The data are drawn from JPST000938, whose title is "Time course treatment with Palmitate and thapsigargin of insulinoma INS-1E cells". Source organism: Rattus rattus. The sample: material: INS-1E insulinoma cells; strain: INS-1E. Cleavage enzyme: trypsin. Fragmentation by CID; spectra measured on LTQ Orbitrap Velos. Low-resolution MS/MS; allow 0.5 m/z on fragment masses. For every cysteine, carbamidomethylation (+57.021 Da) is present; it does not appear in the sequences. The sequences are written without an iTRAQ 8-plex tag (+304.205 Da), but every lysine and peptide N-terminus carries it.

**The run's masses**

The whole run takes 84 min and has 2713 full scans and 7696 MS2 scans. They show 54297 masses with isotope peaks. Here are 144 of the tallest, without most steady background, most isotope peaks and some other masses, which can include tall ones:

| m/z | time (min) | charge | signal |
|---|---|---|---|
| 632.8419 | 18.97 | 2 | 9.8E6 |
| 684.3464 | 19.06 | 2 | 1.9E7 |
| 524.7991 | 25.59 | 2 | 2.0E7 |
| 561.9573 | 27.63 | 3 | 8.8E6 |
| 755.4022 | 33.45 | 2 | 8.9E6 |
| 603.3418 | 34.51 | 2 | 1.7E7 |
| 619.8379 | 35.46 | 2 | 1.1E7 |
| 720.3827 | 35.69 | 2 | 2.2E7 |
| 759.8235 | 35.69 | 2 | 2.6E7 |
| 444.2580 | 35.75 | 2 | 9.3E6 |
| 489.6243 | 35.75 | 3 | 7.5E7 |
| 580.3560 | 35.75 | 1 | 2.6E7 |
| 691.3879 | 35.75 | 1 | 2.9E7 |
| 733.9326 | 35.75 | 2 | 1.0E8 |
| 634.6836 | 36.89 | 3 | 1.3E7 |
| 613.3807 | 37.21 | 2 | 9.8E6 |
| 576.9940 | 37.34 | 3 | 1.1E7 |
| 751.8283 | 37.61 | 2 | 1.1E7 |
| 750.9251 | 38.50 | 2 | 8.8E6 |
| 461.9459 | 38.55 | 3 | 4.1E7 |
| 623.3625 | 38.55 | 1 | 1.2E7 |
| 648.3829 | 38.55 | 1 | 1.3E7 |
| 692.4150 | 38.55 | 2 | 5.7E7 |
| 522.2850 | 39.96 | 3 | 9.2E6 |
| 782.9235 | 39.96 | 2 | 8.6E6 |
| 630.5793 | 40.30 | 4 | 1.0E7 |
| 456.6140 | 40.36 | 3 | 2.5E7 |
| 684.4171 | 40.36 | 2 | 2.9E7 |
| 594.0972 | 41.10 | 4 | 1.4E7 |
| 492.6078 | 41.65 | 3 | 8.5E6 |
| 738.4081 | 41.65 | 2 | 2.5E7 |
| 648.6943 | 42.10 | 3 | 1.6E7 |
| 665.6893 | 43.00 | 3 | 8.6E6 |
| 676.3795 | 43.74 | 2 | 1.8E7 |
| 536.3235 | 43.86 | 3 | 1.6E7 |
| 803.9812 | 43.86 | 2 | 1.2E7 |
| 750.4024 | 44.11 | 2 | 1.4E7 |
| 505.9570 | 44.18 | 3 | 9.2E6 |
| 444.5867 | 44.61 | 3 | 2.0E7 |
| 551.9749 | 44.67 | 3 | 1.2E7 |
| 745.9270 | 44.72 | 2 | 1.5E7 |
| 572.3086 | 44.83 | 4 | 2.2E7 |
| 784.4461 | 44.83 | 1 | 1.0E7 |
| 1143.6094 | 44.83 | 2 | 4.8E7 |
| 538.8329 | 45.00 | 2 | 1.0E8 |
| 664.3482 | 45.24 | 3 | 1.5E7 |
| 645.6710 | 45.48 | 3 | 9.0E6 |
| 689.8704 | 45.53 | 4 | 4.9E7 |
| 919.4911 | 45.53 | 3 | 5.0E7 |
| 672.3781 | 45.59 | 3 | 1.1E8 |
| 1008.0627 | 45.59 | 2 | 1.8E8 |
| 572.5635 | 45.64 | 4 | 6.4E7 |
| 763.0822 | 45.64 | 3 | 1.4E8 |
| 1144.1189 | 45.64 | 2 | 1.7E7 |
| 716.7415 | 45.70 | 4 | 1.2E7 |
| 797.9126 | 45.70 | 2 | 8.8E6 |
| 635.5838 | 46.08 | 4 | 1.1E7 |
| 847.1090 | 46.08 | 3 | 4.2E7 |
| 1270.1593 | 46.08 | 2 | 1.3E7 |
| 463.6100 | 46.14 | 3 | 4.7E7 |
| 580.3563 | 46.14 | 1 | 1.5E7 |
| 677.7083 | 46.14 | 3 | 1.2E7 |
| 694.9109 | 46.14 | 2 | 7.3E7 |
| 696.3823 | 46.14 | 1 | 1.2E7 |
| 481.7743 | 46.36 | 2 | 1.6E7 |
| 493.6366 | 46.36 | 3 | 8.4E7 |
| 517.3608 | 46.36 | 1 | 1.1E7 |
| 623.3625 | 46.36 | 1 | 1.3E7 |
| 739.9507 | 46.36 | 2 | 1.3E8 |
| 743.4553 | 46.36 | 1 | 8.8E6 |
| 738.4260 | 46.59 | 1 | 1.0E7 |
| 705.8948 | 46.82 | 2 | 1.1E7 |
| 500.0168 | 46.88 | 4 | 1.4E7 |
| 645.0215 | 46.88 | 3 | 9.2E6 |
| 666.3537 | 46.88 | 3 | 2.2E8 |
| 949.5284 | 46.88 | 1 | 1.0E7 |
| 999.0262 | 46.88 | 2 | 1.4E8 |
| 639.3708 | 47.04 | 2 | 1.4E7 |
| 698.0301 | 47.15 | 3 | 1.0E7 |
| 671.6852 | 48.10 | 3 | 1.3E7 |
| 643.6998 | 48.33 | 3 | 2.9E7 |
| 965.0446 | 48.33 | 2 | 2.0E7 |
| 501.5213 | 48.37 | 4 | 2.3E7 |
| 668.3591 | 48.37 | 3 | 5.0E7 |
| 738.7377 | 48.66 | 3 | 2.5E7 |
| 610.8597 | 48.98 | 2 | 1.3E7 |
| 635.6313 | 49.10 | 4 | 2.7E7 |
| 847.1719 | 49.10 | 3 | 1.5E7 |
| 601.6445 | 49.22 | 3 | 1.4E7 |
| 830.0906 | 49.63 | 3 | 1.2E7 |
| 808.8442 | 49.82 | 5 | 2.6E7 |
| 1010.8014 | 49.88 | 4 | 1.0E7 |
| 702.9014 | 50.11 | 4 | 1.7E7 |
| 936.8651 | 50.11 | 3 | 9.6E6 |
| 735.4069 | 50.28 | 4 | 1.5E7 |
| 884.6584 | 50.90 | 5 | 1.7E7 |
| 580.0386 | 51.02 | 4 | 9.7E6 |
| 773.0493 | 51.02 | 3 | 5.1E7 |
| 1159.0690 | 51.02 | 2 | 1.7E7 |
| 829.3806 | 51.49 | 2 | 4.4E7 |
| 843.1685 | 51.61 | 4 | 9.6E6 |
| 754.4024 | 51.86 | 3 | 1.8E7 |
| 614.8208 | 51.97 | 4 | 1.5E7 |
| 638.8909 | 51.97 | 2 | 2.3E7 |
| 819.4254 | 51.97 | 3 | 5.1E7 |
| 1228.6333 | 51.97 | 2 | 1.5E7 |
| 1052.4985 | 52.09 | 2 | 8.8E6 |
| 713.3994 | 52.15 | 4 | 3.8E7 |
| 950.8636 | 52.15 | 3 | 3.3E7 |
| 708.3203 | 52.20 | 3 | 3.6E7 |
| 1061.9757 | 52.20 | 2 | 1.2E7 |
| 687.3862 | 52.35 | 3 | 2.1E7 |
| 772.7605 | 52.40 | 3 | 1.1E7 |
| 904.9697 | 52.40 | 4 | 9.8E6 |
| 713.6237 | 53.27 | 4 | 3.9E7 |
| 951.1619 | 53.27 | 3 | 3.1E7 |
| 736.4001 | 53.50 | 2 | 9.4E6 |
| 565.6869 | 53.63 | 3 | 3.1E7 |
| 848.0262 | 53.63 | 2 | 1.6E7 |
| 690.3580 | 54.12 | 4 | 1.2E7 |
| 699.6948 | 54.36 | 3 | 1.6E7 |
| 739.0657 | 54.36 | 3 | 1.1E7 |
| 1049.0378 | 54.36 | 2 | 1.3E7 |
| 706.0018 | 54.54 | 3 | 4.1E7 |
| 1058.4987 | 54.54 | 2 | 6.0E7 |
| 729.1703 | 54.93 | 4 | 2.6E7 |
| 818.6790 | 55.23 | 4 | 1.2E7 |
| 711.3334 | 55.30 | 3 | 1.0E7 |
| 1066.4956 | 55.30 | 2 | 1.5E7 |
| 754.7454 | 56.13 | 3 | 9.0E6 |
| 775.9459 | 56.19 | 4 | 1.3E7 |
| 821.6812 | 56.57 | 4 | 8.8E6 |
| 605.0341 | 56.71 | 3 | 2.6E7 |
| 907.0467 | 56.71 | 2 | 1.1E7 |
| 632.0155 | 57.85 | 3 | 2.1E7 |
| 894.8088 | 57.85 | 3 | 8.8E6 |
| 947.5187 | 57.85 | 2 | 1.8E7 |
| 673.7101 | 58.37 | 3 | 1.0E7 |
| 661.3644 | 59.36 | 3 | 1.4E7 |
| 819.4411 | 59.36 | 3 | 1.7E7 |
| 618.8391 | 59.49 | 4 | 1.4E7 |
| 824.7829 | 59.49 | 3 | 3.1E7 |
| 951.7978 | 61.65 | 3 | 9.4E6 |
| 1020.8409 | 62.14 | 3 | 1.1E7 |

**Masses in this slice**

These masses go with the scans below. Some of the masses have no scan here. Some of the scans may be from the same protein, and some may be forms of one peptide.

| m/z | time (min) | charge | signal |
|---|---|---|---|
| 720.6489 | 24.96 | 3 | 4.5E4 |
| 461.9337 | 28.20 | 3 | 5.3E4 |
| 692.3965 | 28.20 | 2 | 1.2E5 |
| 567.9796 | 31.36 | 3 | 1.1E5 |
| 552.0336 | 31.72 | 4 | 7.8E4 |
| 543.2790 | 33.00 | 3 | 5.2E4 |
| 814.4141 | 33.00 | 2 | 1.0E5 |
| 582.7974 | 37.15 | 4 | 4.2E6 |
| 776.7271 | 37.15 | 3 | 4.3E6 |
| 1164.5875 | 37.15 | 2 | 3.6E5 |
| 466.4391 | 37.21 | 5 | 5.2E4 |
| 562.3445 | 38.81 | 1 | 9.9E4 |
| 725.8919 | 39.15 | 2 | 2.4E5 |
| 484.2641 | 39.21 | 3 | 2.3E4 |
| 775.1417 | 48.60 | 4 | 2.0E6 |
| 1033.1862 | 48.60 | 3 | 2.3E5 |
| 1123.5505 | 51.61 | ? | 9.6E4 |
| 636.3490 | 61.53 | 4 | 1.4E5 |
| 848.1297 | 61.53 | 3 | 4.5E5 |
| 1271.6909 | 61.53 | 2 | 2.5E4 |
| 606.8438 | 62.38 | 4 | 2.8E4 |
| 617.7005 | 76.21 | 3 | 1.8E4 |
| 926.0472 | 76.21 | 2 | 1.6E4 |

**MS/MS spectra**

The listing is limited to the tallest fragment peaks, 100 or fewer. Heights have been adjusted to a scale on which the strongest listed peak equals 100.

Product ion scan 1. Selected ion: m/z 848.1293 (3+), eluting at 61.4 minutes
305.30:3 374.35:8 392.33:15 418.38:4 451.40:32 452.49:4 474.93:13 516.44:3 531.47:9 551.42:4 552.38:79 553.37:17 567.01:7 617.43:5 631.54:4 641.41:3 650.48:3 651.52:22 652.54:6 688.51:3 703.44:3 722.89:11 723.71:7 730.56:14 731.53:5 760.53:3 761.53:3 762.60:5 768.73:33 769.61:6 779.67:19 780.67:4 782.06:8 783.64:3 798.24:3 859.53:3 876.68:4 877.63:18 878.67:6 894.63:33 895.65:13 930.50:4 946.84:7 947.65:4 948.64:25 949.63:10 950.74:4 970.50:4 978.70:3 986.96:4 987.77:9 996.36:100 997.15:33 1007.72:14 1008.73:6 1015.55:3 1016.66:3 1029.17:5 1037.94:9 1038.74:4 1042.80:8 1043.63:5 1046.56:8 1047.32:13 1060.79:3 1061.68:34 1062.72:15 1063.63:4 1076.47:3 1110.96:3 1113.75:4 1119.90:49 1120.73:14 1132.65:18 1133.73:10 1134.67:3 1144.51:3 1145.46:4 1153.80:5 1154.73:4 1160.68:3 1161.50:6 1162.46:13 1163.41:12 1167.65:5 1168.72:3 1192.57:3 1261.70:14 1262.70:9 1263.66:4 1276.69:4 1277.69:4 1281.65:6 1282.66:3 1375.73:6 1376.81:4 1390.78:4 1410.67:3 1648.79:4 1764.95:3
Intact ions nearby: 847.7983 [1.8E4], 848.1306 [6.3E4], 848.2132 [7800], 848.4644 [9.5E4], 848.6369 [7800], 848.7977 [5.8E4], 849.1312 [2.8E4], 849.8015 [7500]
Assignment: SPQLFALAENCIDQVTK
Confidence in the match: almost certain
Lower-ranked matches: none close
Fragment ions:
mz,ion
392.33,b1
451.40,y1
452.49,y1 13C
474.93,b6^2
531.47,b7^2
552.38,y2
553.37,y2 13C
567.01,b8^2
617.43,b3
631.54,b9^2
641.41,y8^2
651.52,y3
652.54,y3 13C
688.51,b10^2
730.56,b4
731.53,b4 13C
762.60,y4-NH3
768.73,b11^2
779.67,y4
780.67,y4 13C
798.24,y11^2
859.53,b5-H2O
876.68,y5-H2O
877.63,b5
878.67,b5 13C
894.63,y5
895.65,y5 13C
948.64,b6
949.63,b6 13C
996.36,b15^2
1007.72,y6
1008.73,y6 13C
1046.56,b16^2
1061.68,b7
1062.72,b7 13C
1132.65,b8
1133.73,b8 13C
1167.65,y7
1168.72,y7 13C
1261.70,b9
1262.70,b9 13C

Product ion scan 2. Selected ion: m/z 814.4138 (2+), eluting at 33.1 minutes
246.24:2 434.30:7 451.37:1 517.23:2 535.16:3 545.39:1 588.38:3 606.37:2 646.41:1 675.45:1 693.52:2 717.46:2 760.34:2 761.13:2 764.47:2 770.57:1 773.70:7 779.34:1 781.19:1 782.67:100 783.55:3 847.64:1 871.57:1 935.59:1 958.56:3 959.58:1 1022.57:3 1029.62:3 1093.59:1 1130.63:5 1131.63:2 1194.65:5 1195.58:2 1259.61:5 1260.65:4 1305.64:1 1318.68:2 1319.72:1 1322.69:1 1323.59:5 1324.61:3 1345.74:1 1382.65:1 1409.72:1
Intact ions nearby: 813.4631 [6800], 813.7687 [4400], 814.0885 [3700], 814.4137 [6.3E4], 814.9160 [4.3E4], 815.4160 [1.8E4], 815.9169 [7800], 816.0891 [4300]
Assignment: ETASAM(ox)ATLGEAR
Confidence in the match: highly likely
Lower-ranked matches: none close
Fragment ions:
mz,ion
246.24,y2
434.30,b1
545.39,y5
588.38,b3-H2O
675.45,b4-H2O
764.47,b5
1022.57,y10
1194.65,y12
1195.58,y12 13C

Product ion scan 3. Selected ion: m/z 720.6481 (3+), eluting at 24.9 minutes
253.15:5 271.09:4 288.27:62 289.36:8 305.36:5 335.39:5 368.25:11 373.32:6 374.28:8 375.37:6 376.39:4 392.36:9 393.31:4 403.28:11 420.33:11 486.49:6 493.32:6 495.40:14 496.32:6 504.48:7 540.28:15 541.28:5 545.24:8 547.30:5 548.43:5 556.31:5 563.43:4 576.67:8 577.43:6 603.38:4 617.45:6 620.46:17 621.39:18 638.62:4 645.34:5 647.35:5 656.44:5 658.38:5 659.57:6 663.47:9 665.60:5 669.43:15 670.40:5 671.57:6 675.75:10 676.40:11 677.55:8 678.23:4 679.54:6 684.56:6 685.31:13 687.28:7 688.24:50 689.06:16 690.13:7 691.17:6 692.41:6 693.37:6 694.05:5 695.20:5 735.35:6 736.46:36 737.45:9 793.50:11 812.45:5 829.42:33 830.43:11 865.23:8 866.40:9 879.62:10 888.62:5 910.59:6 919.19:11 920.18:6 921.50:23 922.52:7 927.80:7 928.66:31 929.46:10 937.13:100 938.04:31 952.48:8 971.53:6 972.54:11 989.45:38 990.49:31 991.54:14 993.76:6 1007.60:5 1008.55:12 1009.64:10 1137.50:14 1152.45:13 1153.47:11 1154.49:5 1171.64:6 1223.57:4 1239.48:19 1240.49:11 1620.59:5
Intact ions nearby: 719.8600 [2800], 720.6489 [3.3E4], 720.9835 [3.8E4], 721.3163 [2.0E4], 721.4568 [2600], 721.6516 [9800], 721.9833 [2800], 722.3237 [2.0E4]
Assignment: STQDGQSYCCEHDLR
Confidence in the match: almost certain
Lower-ranked matches: none close
Fragment ions:
mz,ion
288.27,y2
392.36,b1
403.28,y3
493.32,b2
495.40,y7^2
540.28,y4
541.28,y4 13C
576.67,y8^2
603.38,b3-H2O
620.46,y9^2
621.39,b3
669.43,y5
670.40,y5 13C
684.56,y10^2
736.46,b4
737.45,b4 13C
793.50,b5
812.45,y6-NH3
829.42,y6
830.43,y6 13C
879.62,b12^2
921.50,b6
922.52,b6 13C
937.13,b13^2
989.45,y7
1008.55,b7
1152.45,y8
1153.47,y8 13C
1171.64,b8
1239.48,y9
1240.49,y9 13C
1620.59,b11

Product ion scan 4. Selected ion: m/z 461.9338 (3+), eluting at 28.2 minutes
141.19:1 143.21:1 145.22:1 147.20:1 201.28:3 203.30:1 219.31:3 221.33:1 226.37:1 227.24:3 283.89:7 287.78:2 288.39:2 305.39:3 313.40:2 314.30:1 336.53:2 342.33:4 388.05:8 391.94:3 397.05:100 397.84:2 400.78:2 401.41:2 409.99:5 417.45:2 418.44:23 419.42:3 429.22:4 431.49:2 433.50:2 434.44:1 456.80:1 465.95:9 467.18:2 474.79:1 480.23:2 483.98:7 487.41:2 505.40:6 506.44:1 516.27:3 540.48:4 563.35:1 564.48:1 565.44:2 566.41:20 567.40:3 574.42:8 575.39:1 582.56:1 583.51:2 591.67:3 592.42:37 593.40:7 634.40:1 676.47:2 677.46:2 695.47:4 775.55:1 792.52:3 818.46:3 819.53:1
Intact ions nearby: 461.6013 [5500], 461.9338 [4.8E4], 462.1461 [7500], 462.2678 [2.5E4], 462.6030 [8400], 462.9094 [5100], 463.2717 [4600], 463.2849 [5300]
Assignment: ISSPEDK
Confidence in the match: almost certain
Lower-ranked matches: none close
Fragment ions:
mz,ion
397.05,y4^2
418.44,b1
419.42,b1 13C
483.98,y6^2
505.40,b2
506.44,b2 13C
566.41,y2
567.40,y2 13C
574.42,b3-H2O
575.39,b3-H2O 13C
592.42,b3
593.40,b3 13C
695.47,y3
792.52,y4
818.46,b5
819.53,b5 13C

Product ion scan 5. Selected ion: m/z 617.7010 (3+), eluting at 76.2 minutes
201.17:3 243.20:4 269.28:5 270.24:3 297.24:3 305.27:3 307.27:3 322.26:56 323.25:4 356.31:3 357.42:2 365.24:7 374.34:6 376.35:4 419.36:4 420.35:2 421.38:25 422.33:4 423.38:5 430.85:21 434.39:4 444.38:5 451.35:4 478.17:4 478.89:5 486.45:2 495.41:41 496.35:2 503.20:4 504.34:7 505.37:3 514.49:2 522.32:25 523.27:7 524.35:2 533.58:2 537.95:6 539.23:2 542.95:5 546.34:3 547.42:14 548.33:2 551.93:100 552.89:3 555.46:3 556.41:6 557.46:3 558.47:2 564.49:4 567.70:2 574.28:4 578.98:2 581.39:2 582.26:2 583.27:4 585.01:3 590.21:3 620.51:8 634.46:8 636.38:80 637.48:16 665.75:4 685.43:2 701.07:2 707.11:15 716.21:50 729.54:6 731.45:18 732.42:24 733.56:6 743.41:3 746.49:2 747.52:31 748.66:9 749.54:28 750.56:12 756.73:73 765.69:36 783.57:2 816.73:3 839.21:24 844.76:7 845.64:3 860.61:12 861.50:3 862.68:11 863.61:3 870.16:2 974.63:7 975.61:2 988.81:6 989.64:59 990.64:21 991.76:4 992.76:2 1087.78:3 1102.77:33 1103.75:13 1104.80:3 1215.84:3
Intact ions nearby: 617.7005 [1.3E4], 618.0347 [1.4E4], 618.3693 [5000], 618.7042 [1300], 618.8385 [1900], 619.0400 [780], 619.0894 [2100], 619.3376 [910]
Assignment: ELSILELLNTVFR
Confidence in the match: almost certain
Lower-ranked matches: none close
Fragment ions:
mz,ion
305.27,y2-NH3
322.26,y2
421.38,y3
422.33,y3 13C
430.85,b5^2
434.39,b1
495.41,b6^2
504.34,y4-H2O
522.32,y4
523.27,y4 13C
547.42,b2
548.33,b2 13C
551.93,b7^2
634.46,b3
636.38,y5
637.48,y5 13C
707.11,b10-H2O^2
716.21,b10^2
729.54,b4-H2O
731.45,y6-H2O
732.42,y6-NH3
733.56,y6-NH3 13C
747.52,b4
748.66,b4 13C
749.54,y6
750.56,y6 13C
756.73,b11-H2O^2
765.69,b11^2
839.21,b12^2
860.61,b5
861.50,b5 13C
862.68,y7
863.61,y7 13C
989.64,b6
990.64,b6 13C
1102.77,b7
1103.75,b7 13C
1215.84,b8

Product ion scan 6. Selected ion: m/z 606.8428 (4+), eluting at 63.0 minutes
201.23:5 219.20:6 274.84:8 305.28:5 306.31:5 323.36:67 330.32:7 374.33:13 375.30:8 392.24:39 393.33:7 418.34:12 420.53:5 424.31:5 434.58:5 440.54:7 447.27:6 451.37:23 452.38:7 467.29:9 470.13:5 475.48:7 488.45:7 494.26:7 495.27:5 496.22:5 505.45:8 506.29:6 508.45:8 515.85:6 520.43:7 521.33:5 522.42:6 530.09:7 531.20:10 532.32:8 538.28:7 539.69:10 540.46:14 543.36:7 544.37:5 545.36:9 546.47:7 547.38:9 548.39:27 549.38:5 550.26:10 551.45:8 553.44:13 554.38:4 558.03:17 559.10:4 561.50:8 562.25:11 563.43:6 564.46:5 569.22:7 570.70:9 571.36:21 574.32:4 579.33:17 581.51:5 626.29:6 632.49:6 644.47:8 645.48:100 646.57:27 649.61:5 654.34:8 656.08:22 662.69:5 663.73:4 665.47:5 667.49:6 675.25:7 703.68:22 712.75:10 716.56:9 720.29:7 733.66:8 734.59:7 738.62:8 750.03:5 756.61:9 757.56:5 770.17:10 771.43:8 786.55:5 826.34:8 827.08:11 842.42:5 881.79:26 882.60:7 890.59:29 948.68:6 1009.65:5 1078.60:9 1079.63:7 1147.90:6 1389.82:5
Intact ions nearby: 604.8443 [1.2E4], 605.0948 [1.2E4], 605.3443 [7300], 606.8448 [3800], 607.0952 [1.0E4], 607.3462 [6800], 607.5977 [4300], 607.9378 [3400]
Assignment: SPPFFESLTLDLQPPK
Confidence in the match: highly likely
Lower-ranked matches: none close
Fragment ions:
mz,ion
323.36,y3^2
392.24,b1
393.33,b1 13C
451.37,y1
452.38,y1 13C
505.45,b6^2
548.39,y2
549.38,y2 13C
558.03,y7^2
645.48,y3
646.57,y3 13C
656.08,b9^2 or y9-H2O^2
703.68,b10-H2O^2
712.75,b10^2
770.17,b11^2
826.34,b12^2
881.79,b13-H2O^2
890.59,b13^2
1009.65,b6
1078.60,b7-H2O
1079.63,b7-H2O 13C

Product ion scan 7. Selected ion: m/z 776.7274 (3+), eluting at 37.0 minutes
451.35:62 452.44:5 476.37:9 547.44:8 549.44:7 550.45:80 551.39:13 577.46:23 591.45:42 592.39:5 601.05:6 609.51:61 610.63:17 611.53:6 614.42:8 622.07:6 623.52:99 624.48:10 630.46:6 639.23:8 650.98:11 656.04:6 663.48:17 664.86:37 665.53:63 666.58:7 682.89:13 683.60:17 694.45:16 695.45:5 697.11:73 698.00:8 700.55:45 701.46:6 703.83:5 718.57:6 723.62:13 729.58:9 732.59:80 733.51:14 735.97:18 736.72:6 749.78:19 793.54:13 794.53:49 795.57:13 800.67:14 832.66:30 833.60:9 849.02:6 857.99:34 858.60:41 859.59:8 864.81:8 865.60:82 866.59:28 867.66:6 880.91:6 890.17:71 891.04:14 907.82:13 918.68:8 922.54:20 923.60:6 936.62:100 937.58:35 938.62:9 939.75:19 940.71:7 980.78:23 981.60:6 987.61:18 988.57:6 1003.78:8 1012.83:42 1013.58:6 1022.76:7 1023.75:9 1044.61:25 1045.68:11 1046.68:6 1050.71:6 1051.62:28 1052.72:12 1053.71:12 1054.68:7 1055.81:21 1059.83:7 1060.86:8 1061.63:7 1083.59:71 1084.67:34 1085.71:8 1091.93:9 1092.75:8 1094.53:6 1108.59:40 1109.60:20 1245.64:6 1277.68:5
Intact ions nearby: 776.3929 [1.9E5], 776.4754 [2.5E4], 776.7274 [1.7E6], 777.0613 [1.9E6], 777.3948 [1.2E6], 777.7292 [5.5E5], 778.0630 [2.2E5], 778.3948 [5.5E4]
Assignment: GNAM(ox)VEEGHFAAEDVK
Confidence in the match: almost certain
Lower-ranked matches: none close
Fragment ions:
mz,ion
451.35,y1
452.44,y1 13C
476.37,b2
547.44,b3
550.45,y2
551.39,y2 13C
623.52,b9^2
665.53,y3
666.58,y3 13C
694.45,b4
695.45,b4 13C
697.11,b10^2
723.62,b11-H2O^2
732.59,b11^2
793.54,b5
794.53,y4
795.57,y4 13C
832.66,b13^2
865.60,y5
866.59,y5 13C
890.17,b14^2
922.54,b6
923.60,b6 13C
936.62,y6
937.58,y6 13C
939.75,b15^2
1051.62,b7
1052.72,b7 13C
1083.59,y7
1084.67,y7 13C
1108.59,b8
1109.60,b8 13C
1245.64,b9
1277.68,y9

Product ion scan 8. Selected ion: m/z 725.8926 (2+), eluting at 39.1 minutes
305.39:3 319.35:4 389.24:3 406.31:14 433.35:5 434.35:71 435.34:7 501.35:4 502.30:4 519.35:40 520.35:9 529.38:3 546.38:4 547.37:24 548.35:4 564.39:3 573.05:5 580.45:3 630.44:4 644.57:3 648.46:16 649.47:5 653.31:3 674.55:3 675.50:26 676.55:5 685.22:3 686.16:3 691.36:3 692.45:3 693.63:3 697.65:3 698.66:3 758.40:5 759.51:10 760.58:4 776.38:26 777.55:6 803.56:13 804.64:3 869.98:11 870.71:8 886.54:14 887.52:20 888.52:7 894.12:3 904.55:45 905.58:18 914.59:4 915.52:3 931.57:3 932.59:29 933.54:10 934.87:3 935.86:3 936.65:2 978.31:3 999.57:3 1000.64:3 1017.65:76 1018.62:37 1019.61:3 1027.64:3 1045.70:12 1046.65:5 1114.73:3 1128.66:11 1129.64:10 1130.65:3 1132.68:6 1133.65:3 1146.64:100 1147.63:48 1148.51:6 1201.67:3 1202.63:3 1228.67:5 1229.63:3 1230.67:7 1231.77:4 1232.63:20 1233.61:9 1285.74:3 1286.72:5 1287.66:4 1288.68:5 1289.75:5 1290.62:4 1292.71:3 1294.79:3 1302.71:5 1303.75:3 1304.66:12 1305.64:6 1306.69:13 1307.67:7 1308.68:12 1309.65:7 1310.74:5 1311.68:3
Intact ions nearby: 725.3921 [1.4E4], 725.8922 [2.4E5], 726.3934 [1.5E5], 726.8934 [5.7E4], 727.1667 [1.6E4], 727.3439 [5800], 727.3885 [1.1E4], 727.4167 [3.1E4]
Assignment: EIQQELSSGR
Confidence in the match: almost certain
Lower-ranked matches: none close
Fragment ions:
mz,ion
319.35,y3
389.24,y4-NH3
406.31,y4 or a1
434.35,b1
435.34,b1 13C
501.35,y5-H2O
519.35,y5
520.35,y5 13C
529.38,b2-H2O
547.37,b2
548.35,b2 13C
630.44,y6-H2O
648.46,y6
649.47,y6 13C
675.50,b3
676.55,b3 13C
759.51,y7-NH3
760.58,y7-NH3 13C
776.38,y7
777.55,y7 13C
803.56,b4
804.64,b4 13C
886.54,y8-H2O
887.52,y8-NH3
888.52,y8-NH3 13C
904.55,y8
905.58,y8 13C
914.59,b5-H2O
932.59,b5
933.54,b5 13C
999.57,y9-H2O
1017.65,y9
1018.62,y9 13C
1027.64,b6-H2O
1045.70,b6
1046.65,b6 13C
1114.73,b7-H2O
1132.68,b7
1133.65,b7 13C
1201.67,b8-H2O
1202.63,b8-NH3

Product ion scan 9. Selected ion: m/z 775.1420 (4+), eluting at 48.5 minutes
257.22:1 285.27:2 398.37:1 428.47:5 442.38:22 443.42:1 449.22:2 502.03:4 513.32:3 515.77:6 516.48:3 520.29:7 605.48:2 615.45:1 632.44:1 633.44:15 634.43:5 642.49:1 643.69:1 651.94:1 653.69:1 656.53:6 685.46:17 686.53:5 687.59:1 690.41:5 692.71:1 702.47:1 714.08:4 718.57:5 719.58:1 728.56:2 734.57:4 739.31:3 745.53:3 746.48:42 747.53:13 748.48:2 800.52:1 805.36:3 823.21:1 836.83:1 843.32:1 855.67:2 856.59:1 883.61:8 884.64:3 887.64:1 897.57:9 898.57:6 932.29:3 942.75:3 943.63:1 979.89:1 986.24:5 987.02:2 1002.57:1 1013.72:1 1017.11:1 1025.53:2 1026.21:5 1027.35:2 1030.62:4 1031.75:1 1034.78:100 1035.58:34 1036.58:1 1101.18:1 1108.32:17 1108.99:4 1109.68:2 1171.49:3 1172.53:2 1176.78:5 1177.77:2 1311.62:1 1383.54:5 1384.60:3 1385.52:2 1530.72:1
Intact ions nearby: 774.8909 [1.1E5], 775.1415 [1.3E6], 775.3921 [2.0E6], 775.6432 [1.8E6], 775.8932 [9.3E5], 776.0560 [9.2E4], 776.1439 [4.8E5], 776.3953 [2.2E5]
Assignment: TNLLHFPSAQEEDREEPDATPQLR
Confidence in the match: almost certain
Lower-ranked matches: none close
Fragment ions:
mz,ion
442.38,b5^2
513.32,y4
515.77,b6^2
520.29,b2
633.44,b3
634.43,b3 13C
656.53,y11^2
685.46,y6
686.53,y6 13C
714.08,y12^2
718.57,a4
728.56,b4-H2O
746.48,b4
747.53,b4 13C
883.61,b5
884.64,b5 13C
897.57,y8
898.57,y8 13C
942.75,y16^2
986.24,y17^2
1030.62,b6
1031.75,b6 13C
1034.78,y18^2
1108.32,y19^2
1109.68,b7-H2O
1176.78,y20^2

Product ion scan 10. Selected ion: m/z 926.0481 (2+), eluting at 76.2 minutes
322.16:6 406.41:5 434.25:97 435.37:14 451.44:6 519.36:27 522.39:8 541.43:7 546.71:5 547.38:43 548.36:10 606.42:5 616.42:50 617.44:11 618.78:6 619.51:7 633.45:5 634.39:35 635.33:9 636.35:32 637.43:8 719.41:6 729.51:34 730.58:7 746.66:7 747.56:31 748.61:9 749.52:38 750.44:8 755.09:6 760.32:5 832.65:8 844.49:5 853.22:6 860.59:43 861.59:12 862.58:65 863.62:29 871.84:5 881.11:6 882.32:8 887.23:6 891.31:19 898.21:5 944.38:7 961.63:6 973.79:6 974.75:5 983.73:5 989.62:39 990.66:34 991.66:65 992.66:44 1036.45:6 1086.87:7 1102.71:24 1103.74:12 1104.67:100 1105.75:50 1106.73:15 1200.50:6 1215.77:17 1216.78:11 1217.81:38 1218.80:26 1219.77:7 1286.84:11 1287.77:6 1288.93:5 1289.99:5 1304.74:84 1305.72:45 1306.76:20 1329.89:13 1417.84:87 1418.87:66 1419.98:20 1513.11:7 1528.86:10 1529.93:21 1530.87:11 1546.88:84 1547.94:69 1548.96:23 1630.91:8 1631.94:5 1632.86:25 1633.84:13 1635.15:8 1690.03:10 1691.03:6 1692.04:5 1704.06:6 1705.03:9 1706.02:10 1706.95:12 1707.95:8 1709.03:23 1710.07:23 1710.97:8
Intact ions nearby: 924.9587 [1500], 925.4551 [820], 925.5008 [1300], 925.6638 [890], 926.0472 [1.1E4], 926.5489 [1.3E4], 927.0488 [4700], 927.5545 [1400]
The same neutral mass as scan 5, at another charge and at about the same time. Recurring here: scan 5's b6, b7, b8, y2, y4, y5, y6 and y7.
Assignment: ELSILELLNTVFR
Confidence in the match: almost certain
Lower-ranked matches: none close
Fragment ions:
mz,ion
322.16,y2
406.41,a1
434.25,b1
435.37,b1 13C
519.36,a2
522.39,y4
547.38,b2
548.36,b2 13C
606.42,a3
616.42,b3-H2O
617.44,b3-H2O 13C
634.39,b3
635.33,b3 13C
636.35,y5
637.43,y5 13C
719.41,a4
729.51,b4-H2O
730.58,b4-H2O 13C
747.56,b4
748.61,b4 13C
749.52,y6
750.44,y6 13C
832.65,a5
844.49,y7-H2O
860.59,b5
861.59,b5 13C
862.58,y7
863.62,y7 13C
961.63,a6
989.62,b6
991.66,y8
992.66,y8 13C
1102.71,b7
1103.74,b7 13C
1104.67,y9
1105.75,y9 13C
1215.77,b8
1216.78,b8 13C
1217.81,y10
1218.80,y10 13C
1286.84,y11-H2O
1304.74,y11
1305.72,y11 13C
1329.89,b9
1417.84,y12
1418.87,y12 13C
1529.93,b11
1530.87,b11 13C

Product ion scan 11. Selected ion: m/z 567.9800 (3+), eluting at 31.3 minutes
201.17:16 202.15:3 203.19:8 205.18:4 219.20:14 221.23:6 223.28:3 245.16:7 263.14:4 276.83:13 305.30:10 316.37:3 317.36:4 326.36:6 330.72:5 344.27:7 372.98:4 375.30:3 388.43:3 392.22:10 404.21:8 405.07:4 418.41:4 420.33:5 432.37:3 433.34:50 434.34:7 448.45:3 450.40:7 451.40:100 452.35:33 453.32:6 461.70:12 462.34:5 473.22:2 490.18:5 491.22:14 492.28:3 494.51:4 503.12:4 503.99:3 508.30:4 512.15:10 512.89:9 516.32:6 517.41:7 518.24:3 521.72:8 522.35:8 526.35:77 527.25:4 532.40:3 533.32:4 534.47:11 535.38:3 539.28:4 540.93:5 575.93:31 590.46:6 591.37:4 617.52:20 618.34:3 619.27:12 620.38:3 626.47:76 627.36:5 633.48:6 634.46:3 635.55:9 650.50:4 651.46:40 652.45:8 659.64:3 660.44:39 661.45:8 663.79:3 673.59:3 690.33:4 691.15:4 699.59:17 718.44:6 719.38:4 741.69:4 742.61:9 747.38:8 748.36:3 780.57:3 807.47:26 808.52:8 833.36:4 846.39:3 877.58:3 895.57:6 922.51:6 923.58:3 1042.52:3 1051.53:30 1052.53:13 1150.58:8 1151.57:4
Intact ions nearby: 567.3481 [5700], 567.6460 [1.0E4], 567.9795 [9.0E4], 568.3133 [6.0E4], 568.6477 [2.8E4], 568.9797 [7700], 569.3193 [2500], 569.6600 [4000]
Assignment: QQVM(ox)DEVTK
Confidence in the match: almost certain
Lower-ranked matches: none close
Fragment ions:
mz,ion
276.83,y2^2
433.34,b1
451.40,y1
452.35,y1 13C
461.70,b5^2
512.89,y6-H2O^2
526.35,b6^2
534.47,y2-H2O
575.93,b7^2
617.52,b8-H2O^2
626.47,b8^2
633.48,y3-H2O
635.55,y8^2
651.46,y3
652.45,y3 13C
660.44,b3
661.45,b3 13C
780.57,y4
807.47,b4
808.52,b4 13C
895.57,y5
922.51,b5
923.58,b5 13C
1042.52,y6
1051.53,b6
1052.53,b6 13C
1150.58,b7
1151.57,b7 13C

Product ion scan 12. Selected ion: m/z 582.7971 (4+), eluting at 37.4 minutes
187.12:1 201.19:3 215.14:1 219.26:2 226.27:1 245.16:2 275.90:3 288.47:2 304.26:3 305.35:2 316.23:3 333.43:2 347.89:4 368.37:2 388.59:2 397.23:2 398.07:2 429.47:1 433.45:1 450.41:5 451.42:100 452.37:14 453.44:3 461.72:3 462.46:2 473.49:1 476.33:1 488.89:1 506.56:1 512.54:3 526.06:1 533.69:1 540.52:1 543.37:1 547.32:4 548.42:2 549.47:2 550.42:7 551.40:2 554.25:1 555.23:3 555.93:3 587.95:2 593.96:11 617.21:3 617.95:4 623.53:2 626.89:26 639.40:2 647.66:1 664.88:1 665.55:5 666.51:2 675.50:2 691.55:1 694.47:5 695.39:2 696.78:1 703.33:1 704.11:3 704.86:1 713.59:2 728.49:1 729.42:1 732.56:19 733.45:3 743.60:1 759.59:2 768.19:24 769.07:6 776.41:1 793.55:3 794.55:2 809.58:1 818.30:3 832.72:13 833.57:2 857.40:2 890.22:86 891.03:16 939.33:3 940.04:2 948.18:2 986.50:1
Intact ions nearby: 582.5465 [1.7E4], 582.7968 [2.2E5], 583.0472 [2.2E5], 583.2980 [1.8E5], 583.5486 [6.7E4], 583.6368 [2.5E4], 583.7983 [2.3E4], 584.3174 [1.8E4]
The same neutral mass as scan 7, in a different charge state and at about the same time. Shared peaks include that scan's b4, b5, b11^2, b13^2, b14^2, y1, y2 and y3.
Assignment: GNAM(ox)VEEGHFAAEDVK
Confidence in the match: almost certain
Lower-ranked matches: none close
Fragment ions:
mz,ion
275.90,y2^2
451.42,y1
452.37,y1 13C
547.32,b3
548.42,b3 13C
550.42,y2
551.40,y2 13C
639.40,y9^2
665.55,y3
666.51,y3 13C
694.47,b4
695.39,b4 13C
704.11,y10^2
732.56,b11^2
768.19,b12^2
793.55,b5
832.72,b13^2
890.22,b14^2

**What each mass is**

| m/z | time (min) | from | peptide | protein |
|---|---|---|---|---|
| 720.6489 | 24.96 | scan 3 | STQDGQSYCCEHDLR | Nsd2 |
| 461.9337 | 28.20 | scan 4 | ISSPEDK | Nsd2 |
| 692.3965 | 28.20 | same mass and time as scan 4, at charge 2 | ISSPEDK | Nsd2 |
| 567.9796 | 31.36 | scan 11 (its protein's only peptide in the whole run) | QQVM(ox)DEVTK | Mcur1 (rests on one peptide) |
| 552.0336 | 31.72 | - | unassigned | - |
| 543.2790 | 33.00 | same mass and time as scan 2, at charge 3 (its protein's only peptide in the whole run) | ETASAM(ox)ATLGEAR | Kdm5b (rests on one peptide) |
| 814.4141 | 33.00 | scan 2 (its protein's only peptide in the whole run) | ETASAM(ox)ATLGEAR | Kdm5b (rests on one peptide) |
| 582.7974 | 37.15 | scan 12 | GNAM(ox)VEEGHFAAEDVK | Sptan1 |
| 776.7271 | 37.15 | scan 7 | GNAM(ox)VEEGHFAAEDVK | Sptan1 |
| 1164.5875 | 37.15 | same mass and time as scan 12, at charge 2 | GNAM(ox)VEEGHFAAEDVK | Sptan1 |
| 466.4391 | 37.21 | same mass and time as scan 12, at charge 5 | GNAM(ox)VEEGHFAAEDVK | Sptan1 |
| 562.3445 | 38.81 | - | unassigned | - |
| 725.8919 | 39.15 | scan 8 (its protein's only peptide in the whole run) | EIQQELSSGR | Son (rests on one peptide) |
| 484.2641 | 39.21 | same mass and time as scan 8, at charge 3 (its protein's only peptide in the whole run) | EIQQELSSGR | Son (rests on one peptide) |
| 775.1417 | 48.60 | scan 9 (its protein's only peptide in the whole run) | TNLLHFPSAQEEDREEPDATPQLR | Tp53bp1 (rests on one peptide) |
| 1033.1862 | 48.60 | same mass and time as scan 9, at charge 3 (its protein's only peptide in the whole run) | TNLLHFPSAQEEDREEPDATPQLR | Tp53bp1 (rests on one peptide) |
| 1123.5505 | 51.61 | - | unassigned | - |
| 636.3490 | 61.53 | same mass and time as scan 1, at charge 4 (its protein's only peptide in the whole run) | SPQLFALAENCIDQVTK | Ttc27 (rests on one peptide) |
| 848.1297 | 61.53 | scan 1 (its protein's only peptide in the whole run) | SPQLFALAENCIDQVTK | Ttc27 (rests on one peptide) |
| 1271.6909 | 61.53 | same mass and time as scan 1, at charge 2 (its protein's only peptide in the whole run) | SPQLFALAENCIDQVTK | Ttc27 (rests on one peptide) |
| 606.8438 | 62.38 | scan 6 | SPPFFESLTLDLQPPK | Aco1 |
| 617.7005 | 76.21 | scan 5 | ELSILELLNTVFR | Mybbp1a |
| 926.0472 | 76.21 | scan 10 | ELSILELLNTVFR | Mybbp1a |

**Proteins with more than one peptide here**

- Scans 3 and 4: 2 peptides of Nuclear receptor binding SET domain protein 2 (Nsd2, D4A9J4, Rattus norvegicus). These scans cover residues 192-198 and 1255-1269 of its 1305 residues.